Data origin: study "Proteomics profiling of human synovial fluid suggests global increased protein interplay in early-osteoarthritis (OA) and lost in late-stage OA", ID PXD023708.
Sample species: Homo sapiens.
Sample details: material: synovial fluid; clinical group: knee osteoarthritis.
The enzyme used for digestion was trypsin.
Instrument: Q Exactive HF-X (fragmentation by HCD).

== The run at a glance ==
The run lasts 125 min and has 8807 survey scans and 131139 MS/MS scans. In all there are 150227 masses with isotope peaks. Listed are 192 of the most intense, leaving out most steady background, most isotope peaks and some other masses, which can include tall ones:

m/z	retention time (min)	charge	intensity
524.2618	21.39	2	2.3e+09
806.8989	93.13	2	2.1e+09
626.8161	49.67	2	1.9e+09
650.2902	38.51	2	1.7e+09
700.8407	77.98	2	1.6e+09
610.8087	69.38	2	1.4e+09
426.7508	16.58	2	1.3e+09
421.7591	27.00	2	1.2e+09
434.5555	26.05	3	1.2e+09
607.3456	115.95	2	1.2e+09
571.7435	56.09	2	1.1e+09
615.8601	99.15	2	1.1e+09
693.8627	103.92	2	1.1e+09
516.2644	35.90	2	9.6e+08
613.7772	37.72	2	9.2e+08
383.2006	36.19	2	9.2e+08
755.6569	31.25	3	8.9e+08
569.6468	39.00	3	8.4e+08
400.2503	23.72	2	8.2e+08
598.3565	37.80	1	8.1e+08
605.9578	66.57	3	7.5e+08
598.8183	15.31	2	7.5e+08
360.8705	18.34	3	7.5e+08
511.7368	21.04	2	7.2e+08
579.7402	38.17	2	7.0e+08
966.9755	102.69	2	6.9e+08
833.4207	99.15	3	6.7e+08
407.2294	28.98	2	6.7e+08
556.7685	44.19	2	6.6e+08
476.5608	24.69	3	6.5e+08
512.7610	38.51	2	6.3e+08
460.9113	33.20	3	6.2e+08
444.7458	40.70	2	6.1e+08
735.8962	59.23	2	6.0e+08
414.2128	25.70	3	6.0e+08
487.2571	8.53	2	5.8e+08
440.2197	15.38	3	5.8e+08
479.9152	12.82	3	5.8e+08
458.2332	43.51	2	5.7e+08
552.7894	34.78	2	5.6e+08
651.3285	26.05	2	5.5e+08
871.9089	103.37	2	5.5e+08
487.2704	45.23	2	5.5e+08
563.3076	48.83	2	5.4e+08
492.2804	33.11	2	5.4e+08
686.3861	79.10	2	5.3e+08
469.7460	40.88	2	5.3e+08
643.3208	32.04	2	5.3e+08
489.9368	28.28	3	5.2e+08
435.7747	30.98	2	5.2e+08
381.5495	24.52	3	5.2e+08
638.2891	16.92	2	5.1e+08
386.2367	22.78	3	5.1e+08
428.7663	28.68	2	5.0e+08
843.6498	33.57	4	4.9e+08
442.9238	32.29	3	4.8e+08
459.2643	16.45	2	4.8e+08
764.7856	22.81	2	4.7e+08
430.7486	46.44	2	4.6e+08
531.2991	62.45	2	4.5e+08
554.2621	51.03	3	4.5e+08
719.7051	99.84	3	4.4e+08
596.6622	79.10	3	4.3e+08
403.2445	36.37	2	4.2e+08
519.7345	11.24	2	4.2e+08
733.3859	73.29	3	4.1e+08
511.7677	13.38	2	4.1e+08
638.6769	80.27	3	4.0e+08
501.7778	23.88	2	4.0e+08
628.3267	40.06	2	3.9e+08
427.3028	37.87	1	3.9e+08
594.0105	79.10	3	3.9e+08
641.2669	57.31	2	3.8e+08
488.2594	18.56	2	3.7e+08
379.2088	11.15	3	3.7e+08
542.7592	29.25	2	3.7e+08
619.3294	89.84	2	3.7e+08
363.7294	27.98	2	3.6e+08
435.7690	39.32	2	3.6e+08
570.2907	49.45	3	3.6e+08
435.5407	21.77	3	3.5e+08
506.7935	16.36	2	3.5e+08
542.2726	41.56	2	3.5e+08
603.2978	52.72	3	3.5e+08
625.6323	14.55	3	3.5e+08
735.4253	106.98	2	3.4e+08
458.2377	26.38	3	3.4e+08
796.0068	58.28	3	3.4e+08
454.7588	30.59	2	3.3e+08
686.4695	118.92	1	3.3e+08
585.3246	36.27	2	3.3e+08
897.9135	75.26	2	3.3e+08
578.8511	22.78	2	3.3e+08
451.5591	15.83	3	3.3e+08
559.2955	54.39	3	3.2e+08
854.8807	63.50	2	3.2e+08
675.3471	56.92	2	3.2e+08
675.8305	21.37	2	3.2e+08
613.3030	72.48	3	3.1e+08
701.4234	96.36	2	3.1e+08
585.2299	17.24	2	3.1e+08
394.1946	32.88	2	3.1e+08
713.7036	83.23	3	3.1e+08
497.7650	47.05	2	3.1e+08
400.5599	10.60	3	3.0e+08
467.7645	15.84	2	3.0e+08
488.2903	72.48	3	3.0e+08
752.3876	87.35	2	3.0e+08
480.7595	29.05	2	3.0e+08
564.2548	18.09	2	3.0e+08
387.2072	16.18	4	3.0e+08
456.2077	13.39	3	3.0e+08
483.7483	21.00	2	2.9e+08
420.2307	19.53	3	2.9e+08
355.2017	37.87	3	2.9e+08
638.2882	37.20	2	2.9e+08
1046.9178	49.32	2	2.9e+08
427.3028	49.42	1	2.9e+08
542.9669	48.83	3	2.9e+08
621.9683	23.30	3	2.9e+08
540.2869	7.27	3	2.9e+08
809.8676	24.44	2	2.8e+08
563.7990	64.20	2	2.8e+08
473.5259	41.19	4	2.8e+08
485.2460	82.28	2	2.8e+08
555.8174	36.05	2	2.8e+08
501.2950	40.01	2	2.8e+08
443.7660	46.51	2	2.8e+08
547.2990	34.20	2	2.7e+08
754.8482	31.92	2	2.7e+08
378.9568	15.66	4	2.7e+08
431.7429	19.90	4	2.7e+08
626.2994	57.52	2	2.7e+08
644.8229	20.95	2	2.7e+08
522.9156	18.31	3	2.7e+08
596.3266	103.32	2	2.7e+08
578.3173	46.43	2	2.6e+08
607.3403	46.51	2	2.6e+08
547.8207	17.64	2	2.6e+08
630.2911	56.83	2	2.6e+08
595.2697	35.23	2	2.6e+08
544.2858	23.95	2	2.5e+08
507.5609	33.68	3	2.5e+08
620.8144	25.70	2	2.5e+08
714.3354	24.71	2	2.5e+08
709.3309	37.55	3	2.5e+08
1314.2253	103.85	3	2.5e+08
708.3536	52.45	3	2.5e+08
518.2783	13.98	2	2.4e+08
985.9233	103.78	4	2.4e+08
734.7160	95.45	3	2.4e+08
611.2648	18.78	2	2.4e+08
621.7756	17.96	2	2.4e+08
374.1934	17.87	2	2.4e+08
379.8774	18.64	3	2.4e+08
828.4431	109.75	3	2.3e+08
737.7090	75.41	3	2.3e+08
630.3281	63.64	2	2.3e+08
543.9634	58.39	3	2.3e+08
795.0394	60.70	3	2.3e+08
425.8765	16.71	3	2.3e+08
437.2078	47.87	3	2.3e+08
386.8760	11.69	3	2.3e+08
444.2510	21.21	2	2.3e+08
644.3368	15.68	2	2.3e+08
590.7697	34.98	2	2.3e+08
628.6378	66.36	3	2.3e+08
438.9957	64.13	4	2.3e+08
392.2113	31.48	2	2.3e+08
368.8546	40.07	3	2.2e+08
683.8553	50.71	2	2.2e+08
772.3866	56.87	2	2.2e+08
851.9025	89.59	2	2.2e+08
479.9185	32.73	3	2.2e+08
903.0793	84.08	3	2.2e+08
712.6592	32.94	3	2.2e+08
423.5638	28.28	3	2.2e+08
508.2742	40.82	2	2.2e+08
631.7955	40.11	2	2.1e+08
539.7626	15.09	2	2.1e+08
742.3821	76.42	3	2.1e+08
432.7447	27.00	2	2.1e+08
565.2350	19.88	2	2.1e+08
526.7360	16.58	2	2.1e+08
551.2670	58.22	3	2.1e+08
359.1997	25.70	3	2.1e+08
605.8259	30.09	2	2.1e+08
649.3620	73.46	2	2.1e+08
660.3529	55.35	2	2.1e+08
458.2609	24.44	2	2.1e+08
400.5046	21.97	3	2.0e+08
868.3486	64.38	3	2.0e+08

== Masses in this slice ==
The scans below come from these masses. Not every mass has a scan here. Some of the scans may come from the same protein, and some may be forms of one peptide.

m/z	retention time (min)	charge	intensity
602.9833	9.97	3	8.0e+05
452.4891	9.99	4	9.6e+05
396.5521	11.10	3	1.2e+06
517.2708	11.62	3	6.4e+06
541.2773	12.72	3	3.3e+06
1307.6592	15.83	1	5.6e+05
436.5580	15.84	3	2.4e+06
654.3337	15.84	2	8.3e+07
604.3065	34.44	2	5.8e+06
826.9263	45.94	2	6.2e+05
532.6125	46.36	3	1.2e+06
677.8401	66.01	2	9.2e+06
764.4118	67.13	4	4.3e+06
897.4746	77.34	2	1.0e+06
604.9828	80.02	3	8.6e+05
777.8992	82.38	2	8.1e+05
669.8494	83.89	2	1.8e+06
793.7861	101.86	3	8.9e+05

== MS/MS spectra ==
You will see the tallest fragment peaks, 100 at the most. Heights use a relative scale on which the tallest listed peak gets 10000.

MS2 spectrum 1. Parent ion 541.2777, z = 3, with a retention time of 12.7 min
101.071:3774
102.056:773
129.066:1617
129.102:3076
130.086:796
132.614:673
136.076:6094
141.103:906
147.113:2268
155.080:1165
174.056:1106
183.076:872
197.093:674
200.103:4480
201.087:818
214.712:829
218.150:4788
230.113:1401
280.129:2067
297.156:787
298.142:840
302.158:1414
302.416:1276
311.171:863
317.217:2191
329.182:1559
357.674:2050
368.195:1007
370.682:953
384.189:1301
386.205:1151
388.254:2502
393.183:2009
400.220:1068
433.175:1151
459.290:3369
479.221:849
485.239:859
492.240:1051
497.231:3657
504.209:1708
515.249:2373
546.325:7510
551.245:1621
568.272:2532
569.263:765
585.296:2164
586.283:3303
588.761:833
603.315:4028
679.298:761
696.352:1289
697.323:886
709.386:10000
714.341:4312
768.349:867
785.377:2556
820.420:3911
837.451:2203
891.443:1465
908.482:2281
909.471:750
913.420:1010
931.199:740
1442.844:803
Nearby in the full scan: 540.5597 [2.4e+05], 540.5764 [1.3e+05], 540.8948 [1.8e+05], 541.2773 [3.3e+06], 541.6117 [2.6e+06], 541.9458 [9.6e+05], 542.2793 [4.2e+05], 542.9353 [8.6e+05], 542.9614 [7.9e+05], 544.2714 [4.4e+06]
Possible sequences:
#1 EK[Carbamidomethyl]AEAQAQYSAAVAK (0.45)
#2 [Carbamidomethyl]-EKAEAQAQYSAAVAK (0.20)
Localization is not certain.
Source protein: Inter-alpha-trypsin inhibitor heavy chain H4 (ITIH4, Q14624), if the peptide is right
Assigned peaks (best match):
101.071  imm. Q
102.056  a1
129.102  y1-H2O
130.086  y1-NH3
136.076  imm. Y
147.113  y1
183.076  internal-AE-H2O
200.103  internal-AQ
201.087  internal-AE
218.150  y2
230.113  internal-SAA
297.156  b2-H2O
298.142  b2-NH3
317.217  y3
329.182  internal-SAAV
357.674  b6++
368.195  b3-H2O
384.189  b7-H2O++
386.205  b3
388.254  y4
459.290  y5
497.231  b4-H2O
515.249  b4
546.325  y6
568.272  b5-H2O
586.283  b5
709.386  y7
714.341  b6
768.349  b7-NH3
785.377  b7
820.420  y8-NH3
837.451  y8
908.482  y9

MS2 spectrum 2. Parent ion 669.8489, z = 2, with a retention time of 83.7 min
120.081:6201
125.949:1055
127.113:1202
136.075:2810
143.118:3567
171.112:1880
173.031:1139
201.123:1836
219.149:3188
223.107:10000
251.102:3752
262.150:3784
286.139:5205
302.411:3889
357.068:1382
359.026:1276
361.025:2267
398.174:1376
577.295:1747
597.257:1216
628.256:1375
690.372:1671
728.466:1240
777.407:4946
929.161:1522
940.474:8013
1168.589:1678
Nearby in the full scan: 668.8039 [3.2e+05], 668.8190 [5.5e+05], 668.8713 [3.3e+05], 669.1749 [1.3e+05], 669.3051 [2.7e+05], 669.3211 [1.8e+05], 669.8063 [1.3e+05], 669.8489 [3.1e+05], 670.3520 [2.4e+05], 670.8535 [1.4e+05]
Possible sequences:
#1 GIDIYSLTVDSR (0.99)
Source protein: Inter-alpha-trypsin inhibitor heavy chain H4 (ITIH4, Q14624)
Assigned peaks:
136.075  imm. Y
143.118  a2
171.112  b2
201.123  internal-SL
223.107  internal-YS-CO
251.102  internal-YS
262.150  y2
286.139  b3
577.295  y5
690.372  y6
777.407  y7
940.474  y8
1168.589  y10

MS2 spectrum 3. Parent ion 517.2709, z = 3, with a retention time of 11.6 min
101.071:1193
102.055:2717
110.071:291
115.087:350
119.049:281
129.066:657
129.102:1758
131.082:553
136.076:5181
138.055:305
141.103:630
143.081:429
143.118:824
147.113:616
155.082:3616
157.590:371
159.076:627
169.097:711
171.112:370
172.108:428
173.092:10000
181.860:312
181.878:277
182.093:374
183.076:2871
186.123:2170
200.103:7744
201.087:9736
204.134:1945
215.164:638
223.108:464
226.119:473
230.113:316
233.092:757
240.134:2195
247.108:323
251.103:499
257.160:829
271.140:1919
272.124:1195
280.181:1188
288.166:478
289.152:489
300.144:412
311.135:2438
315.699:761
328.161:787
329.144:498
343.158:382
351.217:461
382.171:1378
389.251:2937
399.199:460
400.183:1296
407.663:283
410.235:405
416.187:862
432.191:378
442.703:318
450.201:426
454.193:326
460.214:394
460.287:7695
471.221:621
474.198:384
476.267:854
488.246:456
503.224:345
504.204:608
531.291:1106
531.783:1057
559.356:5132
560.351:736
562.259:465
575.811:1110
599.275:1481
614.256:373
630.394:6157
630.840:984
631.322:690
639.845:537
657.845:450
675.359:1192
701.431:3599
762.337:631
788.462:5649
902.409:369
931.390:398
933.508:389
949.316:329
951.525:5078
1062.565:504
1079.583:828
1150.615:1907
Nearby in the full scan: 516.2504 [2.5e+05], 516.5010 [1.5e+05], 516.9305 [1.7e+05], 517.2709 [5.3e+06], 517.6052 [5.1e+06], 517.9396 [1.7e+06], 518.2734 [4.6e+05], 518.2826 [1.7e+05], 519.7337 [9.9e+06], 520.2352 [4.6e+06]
Possible sequences:
#1 AEAQAQYSAAVAK[Carbamidomethyl]GK (0.75)
Source protein: Inter-alpha-trypsin inhibitor heavy chain H4 (ITIH4, Q14624), if the peptide is right
Assigned peaks:
101.071  imm. Q
102.055  imm. E
115.087  internal-AA-CO
129.102  y1-H2O
131.082  internal-SA-CO
136.076  imm. Y
143.081  internal-AA
143.118  internal-AV-CO
147.113  y1
159.076  internal-SA
171.112  internal-AV
172.108  internal-AQ-CO
173.092  a2
183.076  b2-H2O
186.123  y2-H2O
200.103  internal-AQ
201.087  b2
204.134  y2
223.108  internal-YS-CO
230.113  internal-SAA
233.092  internal-YS-H2O
251.103  internal-YS
257.160  internal-AK[Carbamidomethyl]
271.140  internal-AQA
272.124  b3
280.181  y5++
311.135  internal-EAQ-H2O
315.699  y6++
328.161  internal-QAQ
329.144  internal-EAQ
351.217  y7++
382.171  b4-H2O
389.251  y3
399.199  internal-AQAQ
400.183  b4
450.201  internal-AQYS
454.193  b5-NH3
460.287  y4
471.221  b5
476.267  y9++
531.291  y10-H2O++
531.783  y10-NH3++
559.356  y5
575.811  y11++
599.275  b6
630.394  y6
630.840  y12-H2O++
639.845  y12++
675.359  y13++
701.431  y7
762.337  b7
788.462  y8
902.409  b9-H2O
933.508  y9-H2O
951.525  y9
1062.565  y10-NH3
1079.583  y10
1150.615  y11

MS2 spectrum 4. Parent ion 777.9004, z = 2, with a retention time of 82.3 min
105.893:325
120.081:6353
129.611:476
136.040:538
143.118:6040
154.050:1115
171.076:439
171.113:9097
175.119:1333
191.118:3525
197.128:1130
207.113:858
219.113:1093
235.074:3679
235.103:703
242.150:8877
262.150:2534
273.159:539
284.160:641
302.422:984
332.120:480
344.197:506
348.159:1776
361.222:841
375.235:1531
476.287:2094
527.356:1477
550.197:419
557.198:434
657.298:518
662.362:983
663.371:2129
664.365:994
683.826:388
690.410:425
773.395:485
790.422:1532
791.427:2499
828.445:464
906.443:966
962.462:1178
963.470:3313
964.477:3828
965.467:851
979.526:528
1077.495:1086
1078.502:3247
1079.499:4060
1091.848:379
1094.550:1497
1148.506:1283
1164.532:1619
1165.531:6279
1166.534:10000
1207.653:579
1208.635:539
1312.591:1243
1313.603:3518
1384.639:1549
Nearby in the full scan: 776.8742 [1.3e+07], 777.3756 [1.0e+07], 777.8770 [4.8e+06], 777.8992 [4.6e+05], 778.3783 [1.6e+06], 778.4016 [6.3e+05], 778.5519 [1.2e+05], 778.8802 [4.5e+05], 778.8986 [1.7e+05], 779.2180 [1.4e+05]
Possible sequences:
#1 SM[Oxidation]IIDGMTYPGIIK (0.80)
Source protein: Inter-alpha-trypsin inhibitor heavy chain H4 (ITIH4, Q14624), if the peptide is right
Assigned peaks:
171.076  b2-CH4SO
235.074  b2
284.160  b3-CH4SO
348.159  b3
527.356  y5
690.410  y6
979.526  y9
1094.550  y10
1207.653  y11

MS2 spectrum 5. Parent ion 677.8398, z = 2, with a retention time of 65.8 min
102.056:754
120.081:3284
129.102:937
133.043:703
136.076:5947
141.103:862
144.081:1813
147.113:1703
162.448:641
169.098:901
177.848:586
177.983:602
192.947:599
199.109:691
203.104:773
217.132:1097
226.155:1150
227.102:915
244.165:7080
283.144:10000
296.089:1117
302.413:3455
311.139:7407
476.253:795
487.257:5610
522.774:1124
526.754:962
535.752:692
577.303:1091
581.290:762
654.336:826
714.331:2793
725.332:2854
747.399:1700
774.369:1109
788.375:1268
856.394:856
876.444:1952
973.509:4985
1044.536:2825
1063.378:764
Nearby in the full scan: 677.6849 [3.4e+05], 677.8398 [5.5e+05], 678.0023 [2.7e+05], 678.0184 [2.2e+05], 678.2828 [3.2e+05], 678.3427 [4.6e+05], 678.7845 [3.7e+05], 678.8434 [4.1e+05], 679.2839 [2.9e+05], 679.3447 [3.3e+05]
Possible sequences:
#1 YFAPEGLTTMPK (0.99)
Source protein: Inter-alpha-trypsin inhibitor heavy chain H4 (ITIH4, Q14624)
Assigned peaks:
102.056  imm. E
120.081  imm. F
129.102  y1-H2O
136.076  imm. Y
141.103  internal-AP-CO
147.113  y1
169.098  internal-AP
199.109  internal-PE-CO
203.104  internal-TT
226.155  y2-H2O
227.102  internal-PE
244.165  y2
283.144  a2
311.139  b2
476.253  y4
487.257  y9++
522.774  y10++
577.303  y5
747.399  y7
876.444  y8
973.509  y9
1044.536  y10

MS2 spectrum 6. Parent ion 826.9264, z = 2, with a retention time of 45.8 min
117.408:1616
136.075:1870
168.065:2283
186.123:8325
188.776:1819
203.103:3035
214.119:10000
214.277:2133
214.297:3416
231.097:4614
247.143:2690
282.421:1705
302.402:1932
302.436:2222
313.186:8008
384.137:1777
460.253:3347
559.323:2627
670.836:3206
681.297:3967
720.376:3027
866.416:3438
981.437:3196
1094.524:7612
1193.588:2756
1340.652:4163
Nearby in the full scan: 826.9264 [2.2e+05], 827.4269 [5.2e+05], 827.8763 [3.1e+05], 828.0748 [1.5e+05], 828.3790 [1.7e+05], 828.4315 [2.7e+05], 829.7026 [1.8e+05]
Possible sequences:
#1 NVVFVIDK[Carbamidomethyl]SGSMSGR (0.75)
Source protein: Inter-alpha-trypsin inhibitor heavy chain H4 (ITIH4, Q14624), if the peptide is right
Assigned peaks:
186.123  a2
214.119  b2
247.143  internal-VF
313.186  b3
460.253  b4
559.323  b5
670.836  y12++
681.297  y7
720.376  y13++
866.416  y8
981.437  y9
1094.524  y10
1193.588  y11
1340.652  y12

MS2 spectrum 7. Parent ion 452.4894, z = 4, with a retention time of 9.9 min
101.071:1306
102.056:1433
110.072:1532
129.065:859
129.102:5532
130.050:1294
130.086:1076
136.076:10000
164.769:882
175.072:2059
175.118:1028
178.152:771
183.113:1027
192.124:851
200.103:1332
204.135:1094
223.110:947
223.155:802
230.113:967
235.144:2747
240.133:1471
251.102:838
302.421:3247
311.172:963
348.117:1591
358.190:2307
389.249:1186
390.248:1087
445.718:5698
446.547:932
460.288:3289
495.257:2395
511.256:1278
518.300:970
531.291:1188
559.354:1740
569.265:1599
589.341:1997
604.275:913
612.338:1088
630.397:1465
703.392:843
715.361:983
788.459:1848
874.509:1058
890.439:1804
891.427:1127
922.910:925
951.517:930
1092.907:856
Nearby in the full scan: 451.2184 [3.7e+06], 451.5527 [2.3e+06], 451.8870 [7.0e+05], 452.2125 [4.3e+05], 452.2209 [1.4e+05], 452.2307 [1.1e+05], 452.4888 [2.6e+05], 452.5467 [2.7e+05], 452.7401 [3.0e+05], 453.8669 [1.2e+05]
Possible sequences:
#1 EKAEAQAQYSAAVAK[Carbamidomethyl]GK (0.40)
Source protein: Inter-alpha-trypsin inhibitor heavy chain H4 (ITIH4, Q14624), if the peptide is right
Assigned peaks:
101.071  imm. Q
102.056  a1
129.102  y1-H2O
130.086  y1-NH3
136.076  imm. Y
204.135  y2
230.113  internal-SAA
240.133  b2-H2O
311.172  b3-H2O
389.249  y3
460.288  y4
511.256  b5-H2O
531.291  y10-H2O++
559.354  y5
630.397  y6
788.459  y8
951.517  y9

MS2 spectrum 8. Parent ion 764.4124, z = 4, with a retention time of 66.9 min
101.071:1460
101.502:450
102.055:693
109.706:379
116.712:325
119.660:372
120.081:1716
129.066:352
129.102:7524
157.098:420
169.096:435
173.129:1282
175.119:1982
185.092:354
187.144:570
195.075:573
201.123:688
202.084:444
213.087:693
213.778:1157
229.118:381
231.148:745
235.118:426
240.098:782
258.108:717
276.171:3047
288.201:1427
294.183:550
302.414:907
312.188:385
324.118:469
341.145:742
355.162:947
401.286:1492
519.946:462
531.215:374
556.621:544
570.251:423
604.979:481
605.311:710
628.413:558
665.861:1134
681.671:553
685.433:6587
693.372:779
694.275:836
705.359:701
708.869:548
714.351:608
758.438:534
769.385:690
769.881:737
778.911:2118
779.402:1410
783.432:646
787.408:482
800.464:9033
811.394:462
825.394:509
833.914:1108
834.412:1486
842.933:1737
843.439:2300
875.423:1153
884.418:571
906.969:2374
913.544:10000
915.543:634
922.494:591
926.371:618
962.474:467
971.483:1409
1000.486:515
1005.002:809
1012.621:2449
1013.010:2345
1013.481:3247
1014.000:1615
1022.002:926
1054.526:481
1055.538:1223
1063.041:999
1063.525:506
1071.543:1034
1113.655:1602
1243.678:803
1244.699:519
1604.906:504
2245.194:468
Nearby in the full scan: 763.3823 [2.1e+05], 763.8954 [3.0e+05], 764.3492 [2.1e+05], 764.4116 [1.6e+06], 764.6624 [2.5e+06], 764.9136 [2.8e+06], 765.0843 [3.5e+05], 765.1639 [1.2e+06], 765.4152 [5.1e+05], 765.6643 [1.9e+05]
Possible sequences:
#1 FKPTLSQQQK[Carbamidomethyl]SPEQQETVLDGNLIIR (0.65)
Source protein: Inter-alpha-trypsin inhibitor heavy chain H4 (ITIH4, Q14624), if the peptide is right
Assigned peaks:
101.071  imm. Q
102.055  imm. E
120.081  imm. F
157.098  internal-SP-CO
173.129  internal-LS-CO
175.119  y1
185.092  internal-SP
201.123  internal-LS
229.118  internal-LD
240.098  internal-EQ-H2O
258.108  internal-EQ
276.171  b2
288.201  y2
294.183  b5++
355.162  internal-PEQ
401.286  y3
604.979  b15+++
605.311  b15+++ iso1
628.413  y5
665.861  b11++
681.671  b17+++
685.433  y6
778.911  b13++
783.432  y7-NH3
800.464  y7
834.412  b14-NH3++
842.933  b14++
843.439  b14++ iso1
906.969  b15++
913.544  y8
962.474  b16-H2O++
971.483  b16++
1012.621  y9
1013.010  b17-H2O++
1013.481  b17-NH3++
1022.002  b17++
1063.041  b18-NH3++
1071.543  b18++
1113.655  y10
1243.678  b10

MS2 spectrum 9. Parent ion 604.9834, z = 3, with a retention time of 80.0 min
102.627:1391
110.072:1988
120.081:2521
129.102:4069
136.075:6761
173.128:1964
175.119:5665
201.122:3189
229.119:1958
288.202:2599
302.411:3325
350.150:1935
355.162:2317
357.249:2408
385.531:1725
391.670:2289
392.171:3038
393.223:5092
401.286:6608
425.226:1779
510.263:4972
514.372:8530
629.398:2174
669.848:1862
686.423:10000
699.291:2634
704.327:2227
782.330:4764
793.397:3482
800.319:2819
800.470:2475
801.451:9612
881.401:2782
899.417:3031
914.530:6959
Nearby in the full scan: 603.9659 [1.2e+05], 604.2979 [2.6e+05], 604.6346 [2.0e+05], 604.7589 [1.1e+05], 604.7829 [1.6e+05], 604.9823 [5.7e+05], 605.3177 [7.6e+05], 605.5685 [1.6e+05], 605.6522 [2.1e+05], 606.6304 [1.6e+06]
Possible sequences:
#1 SPEQQETVLDGN[Deamidated]LIIR (0.99)
Source protein: Inter-alpha-trypsin inhibitor heavy chain H4 (ITIH4, Q14624)
Assigned peaks:
173.128  internal-TV-CO
175.119  y1
201.122  internal-TV
229.119  internal-LD
288.202  y2
355.162  internal-PEQ
401.286  y3
514.372  y4
629.398  y5
686.423  y6
699.291  b6
782.330  b7-H2O
801.451  y7
881.401  b8-H2O
899.417  b8
914.530  y8

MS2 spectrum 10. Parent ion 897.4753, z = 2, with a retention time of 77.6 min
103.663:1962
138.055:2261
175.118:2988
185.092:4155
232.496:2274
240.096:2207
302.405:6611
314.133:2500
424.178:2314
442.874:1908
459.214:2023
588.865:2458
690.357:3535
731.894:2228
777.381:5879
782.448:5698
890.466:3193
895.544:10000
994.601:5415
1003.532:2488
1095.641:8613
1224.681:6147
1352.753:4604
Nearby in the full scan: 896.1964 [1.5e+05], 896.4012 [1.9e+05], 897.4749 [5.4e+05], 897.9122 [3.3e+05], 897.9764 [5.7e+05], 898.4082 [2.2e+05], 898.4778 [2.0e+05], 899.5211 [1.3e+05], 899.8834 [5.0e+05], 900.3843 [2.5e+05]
Compared with scan 9, this peptide measures about 18.99 Da lighter. The peaks in common include that scan's y1. Shifted by that mass: scan 9's y7 to 782.448, y8 to 895.544.
Possible sequences:
#1 SPEQQETVLD[Dehydrated]GNLIIR (0.80)
Source protein: Inter-alpha-trypsin inhibitor heavy chain H4 (ITIH4, Q14624), if the peptide is right
Assigned peaks:
175.118  y1
185.092  b2
314.133  b3
424.178  b4-H2O
731.894  y13-H2O++
782.448  y7
895.544  y8
994.601  y9
1095.641  y10
1224.681  y11
1352.753  y12

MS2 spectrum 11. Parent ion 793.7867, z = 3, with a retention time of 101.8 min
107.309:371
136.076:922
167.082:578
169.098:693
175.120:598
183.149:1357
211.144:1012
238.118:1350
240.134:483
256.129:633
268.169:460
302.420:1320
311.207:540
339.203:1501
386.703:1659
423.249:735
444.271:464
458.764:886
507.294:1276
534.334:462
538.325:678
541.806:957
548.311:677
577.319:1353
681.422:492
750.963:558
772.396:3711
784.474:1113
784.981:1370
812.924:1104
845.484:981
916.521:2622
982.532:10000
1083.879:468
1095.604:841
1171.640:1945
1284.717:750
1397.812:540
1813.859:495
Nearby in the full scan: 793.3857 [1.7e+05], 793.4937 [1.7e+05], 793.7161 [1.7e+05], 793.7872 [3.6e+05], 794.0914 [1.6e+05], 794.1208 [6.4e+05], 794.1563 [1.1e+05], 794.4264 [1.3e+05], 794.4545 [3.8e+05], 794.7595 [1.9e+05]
Possible sequences:
#1 APAVPAPIQAPSAILPLPGQSVER (0.90)
Source protein: a variant or close relative of Inter-alpha-trypsin inhibitor heavy chain H4 (ITIH4, Q14624)
Assigned peaks:
169.098  b2
175.120  y1
183.149  internal-PI-CO
211.144  internal-PI
238.118  internal-APS-H2O
240.134  b3
256.129  internal-APS
311.207  a4
339.203  b4
386.703  y7++
507.294  b6
548.311  y10++
772.396  y7
845.484  b9
916.521  b10
982.532  y9
1095.604  y10
1171.640  b13
1284.717  b14
1397.812  b15

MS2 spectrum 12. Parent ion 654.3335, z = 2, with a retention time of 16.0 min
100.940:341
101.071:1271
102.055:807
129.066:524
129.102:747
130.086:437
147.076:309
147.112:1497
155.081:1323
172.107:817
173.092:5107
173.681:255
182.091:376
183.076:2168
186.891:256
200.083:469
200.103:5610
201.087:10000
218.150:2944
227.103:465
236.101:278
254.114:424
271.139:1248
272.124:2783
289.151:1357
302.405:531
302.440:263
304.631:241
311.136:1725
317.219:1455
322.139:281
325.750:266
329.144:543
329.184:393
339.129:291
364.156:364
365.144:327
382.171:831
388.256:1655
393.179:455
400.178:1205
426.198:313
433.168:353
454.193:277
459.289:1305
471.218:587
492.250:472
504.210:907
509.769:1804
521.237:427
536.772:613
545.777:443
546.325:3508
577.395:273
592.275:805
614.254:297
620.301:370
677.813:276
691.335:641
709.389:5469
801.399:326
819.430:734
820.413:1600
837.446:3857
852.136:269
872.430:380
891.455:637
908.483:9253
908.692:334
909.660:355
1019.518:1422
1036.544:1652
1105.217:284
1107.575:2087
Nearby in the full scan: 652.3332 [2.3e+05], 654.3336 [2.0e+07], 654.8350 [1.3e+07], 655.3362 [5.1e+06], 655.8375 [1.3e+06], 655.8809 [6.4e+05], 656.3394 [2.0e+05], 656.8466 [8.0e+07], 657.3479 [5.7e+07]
Possible sequences:
#1 AEAQAQYSAAVAK (0.99)
Source protein: Inter-alpha-trypsin inhibitor heavy chain H4 (ITIH4, Q14624)
Assigned peaks:
101.071  imm. Q
102.055  imm. E
129.102  y1-H2O
130.086  y1-NH3
147.112  y1
172.107  internal-AQ-CO
173.092  a2
183.076  b2-H2O
200.103  internal-AQ
201.087  b2
218.150  y2
254.114  b3-H2O
271.139  internal-AQA
272.124  b3
311.136  internal-EAQ-H2O
317.219  y3
322.139  internal-YSA
329.144  internal-EAQ
329.184  internal-SAAV
382.171  b4-H2O
388.256  y4
393.179  internal-YSAA
400.178  b4
454.193  b5-NH3
459.289  y5
471.218  b5
509.769  y10-H2O++
545.777  y11-NH3++
546.325  y6
709.389  y7
819.430  y8-H2O
820.413  y8-NH3
837.446  y8
891.455  y9-NH3
908.483  y9
1019.518  y10-NH3
1036.544  y10
1107.575  y11

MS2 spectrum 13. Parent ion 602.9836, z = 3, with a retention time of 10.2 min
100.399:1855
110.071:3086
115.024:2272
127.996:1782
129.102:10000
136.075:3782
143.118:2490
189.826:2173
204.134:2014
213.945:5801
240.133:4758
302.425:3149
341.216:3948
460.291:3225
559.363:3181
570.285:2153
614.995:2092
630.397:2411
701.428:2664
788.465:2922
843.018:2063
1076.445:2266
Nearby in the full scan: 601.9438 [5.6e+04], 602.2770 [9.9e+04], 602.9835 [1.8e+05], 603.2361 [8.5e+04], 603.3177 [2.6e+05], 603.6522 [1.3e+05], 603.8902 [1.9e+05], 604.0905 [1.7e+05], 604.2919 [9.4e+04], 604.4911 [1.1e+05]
Possible sequences:
#1 EKAEAQAQYSAAVAK[Carbamidomethyl]GK (0.40)
Source protein: Inter-alpha-trypsin inhibitor heavy chain H4 (ITIH4, Q14624), if the peptide is right
Assigned peaks:
129.102  y1-H2O
136.075  imm. Y
204.134  y2
240.133  b2-H2O
460.291  y4
559.363  y5
630.397  y6
701.428  y7
788.465  y8

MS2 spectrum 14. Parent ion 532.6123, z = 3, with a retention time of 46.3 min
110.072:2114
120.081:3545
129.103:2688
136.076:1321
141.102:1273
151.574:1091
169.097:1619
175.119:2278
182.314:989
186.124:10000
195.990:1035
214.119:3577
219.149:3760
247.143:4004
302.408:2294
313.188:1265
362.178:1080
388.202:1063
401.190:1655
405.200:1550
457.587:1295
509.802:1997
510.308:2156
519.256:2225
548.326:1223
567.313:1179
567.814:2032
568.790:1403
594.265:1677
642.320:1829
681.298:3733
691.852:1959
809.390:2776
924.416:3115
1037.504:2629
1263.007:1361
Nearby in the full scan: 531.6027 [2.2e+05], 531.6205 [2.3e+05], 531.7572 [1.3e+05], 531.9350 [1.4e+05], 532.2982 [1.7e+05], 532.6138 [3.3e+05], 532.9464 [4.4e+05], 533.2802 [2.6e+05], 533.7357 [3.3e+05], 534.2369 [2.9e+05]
Possible sequences:
#1 NVVFVIDKSGSMSGR (0.99)
Source protein: Inter-alpha-trypsin inhibitor heavy chain H4 (ITIH4, Q14624)
Assigned peaks:
120.081  imm. F
151.574  y3-NH3++
175.119  y1
186.124  a2
214.119  b2
219.149  internal-VF-CO
247.143  internal-VF
313.188  b3
405.200  y8++
519.256  y10++
568.790  y11++
594.265  y6
642.320  y12++
681.298  y7
691.852  y13++
809.390  y8
924.416  y9
1037.504  y10

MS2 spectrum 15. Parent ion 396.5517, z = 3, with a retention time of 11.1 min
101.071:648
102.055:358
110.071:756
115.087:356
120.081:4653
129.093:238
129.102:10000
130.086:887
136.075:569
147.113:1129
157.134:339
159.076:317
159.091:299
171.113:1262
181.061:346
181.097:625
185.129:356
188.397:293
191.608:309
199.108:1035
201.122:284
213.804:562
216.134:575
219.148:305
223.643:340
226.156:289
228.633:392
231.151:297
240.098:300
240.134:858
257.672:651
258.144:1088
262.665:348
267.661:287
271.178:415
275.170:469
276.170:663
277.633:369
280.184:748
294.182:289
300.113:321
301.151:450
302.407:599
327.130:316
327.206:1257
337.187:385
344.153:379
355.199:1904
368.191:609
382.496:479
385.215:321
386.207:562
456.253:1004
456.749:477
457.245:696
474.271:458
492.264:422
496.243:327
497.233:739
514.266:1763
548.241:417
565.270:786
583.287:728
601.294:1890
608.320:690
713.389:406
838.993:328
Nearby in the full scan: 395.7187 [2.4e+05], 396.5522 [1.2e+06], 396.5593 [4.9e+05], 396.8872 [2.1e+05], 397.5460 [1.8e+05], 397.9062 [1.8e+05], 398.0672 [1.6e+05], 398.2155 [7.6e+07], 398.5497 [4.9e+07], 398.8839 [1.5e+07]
Possible sequences:
#1 FKPTLSQQ[Ammonia-loss]QK (0.35)
#2 FKPTLSQQQ[Ammonia-loss]K (0.20)
#3 FKPTLSQ[Ammonia-loss]QQK (0.15)
Localization is not certain.
Source protein: Inter-alpha-trypsin inhibitor heavy chain H4 (ITIH4, Q14624), if the peptide is right
Assigned peaks (best match):
101.071  imm. Q
120.081  imm. F
129.102  y1-H2O
130.086  y1-NH3
147.113  y1
228.633  b4-H2O++
258.144  y2-NH3
275.170  y2
276.170  b2
294.182  b5++
301.151  y5++
327.130  internal-SQQ[Ammonia-loss]
327.206  internal-KPT
368.191  y3-H2O
386.207  y3
456.253  b4-H2O
456.749  y8++
457.245  b8++
474.271  b4
497.233  y4-NH3
514.266  y4
583.287  y5-H2O
601.294  y5

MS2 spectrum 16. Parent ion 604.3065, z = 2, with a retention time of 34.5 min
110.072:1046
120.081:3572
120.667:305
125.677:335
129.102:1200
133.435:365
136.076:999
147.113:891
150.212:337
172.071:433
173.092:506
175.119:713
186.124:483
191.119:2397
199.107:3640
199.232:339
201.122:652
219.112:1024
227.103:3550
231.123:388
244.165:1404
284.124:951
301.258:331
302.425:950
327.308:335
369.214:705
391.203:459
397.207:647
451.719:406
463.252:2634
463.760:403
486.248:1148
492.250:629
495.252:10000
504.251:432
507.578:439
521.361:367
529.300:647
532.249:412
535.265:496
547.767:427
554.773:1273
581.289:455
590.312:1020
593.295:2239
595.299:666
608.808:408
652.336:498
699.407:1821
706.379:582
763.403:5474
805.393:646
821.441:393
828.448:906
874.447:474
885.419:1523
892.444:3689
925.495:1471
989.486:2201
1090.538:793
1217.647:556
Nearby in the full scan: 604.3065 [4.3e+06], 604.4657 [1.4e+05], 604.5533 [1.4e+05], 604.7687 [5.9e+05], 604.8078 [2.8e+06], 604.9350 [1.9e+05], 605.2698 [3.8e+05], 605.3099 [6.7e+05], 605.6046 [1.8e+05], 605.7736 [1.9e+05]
Possible sequences:
#1 FAPEGLTTM[Oxidation]PK (0.99)
Source protein: Inter-alpha-trypsin inhibitor heavy chain H4 (ITIH4, Q14624)
Assigned peaks:
120.081  imm. F
129.102  y1-H2O
147.113  y1
191.119  a2
199.107  internal-PE-CO
219.112  b2
227.103  internal-PE
244.165  y2
284.124  internal-PEG
391.203  y3
397.207  internal-PEGL
463.252  y9-CH4SO++
486.248  y9-H2O++
492.250  y4
495.252  y9++
529.300  y5-CH4SO
593.295  y5
595.299  prec-H2O++
699.407  y7-CH4SO
706.379  y6
763.403  y7
828.448  y8-CH4SO
892.444  y8
925.495  y9-CH4SO
989.486  y9

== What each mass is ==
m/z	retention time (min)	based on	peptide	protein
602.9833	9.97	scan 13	EKAEAQAQYSAAVAK[Carbamidomethyl]GK (only a guess)	ITIH4, if the peptide is right
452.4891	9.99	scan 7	EKAEAQAQYSAAVAK[Carbamidomethyl]GK (only a guess)	ITIH4, if the peptide is right
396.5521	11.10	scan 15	FKPTLSQQ[Ammonia-loss]QK (only a guess)	ITIH4, if the peptide is right
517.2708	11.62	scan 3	AEAQAQYSAAVAK[Carbamidomethyl]GK (uncertain)	ITIH4, if the peptide is right
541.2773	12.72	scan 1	EK[Carbamidomethyl]AEAQAQYSAAVAK (only a guess)	ITIH4, if the peptide is right
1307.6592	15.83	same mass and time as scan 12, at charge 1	AEAQAQYSAAVAK	ITIH4
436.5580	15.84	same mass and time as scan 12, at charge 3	AEAQAQYSAAVAK	ITIH4
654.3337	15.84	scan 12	AEAQAQYSAAVAK	ITIH4
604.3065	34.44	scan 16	FAPEGLTTM[Oxidation]PK	ITIH4
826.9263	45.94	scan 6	NVVFVIDK[Carbamidomethyl]SGSMSGR (uncertain)	ITIH4, if the peptide is right
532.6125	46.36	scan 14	NVVFVIDKSGSMSGR	ITIH4
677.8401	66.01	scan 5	YFAPEGLTTMPK	ITIH4
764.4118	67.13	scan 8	FKPTLSQQQK[Carbamidomethyl]SPEQQETVLDGNLIIR (uncertain)	ITIH4, if the peptide is right
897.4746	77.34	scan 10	SPEQQETVLD[Dehydrated]GNLIIR (uncertain)	ITIH4, if the peptide is right
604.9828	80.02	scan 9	SPEQQETVLDGN[Deamidated]LIIR	ITIH4
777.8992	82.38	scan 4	SM[Oxidation]IIDGMTYPGIIK (uncertain)	ITIH4, if the peptide is right
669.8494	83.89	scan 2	GIDIYSLTVDSR	ITIH4
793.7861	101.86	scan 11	APAVPAPIQAPSAILPLPGQSVER	a variant or close relative of ITIH4

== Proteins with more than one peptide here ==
- Scans 2, 5, 9, 11, 12, 14 and 16: 7 peptides of Inter-alpha-trypsin inhibitor heavy chain H4 (ITIH4, Q14624) or of its close relatives. Scans 1, 3, 4, 6, 7, 8, 10, 13 and 15 may belong here too.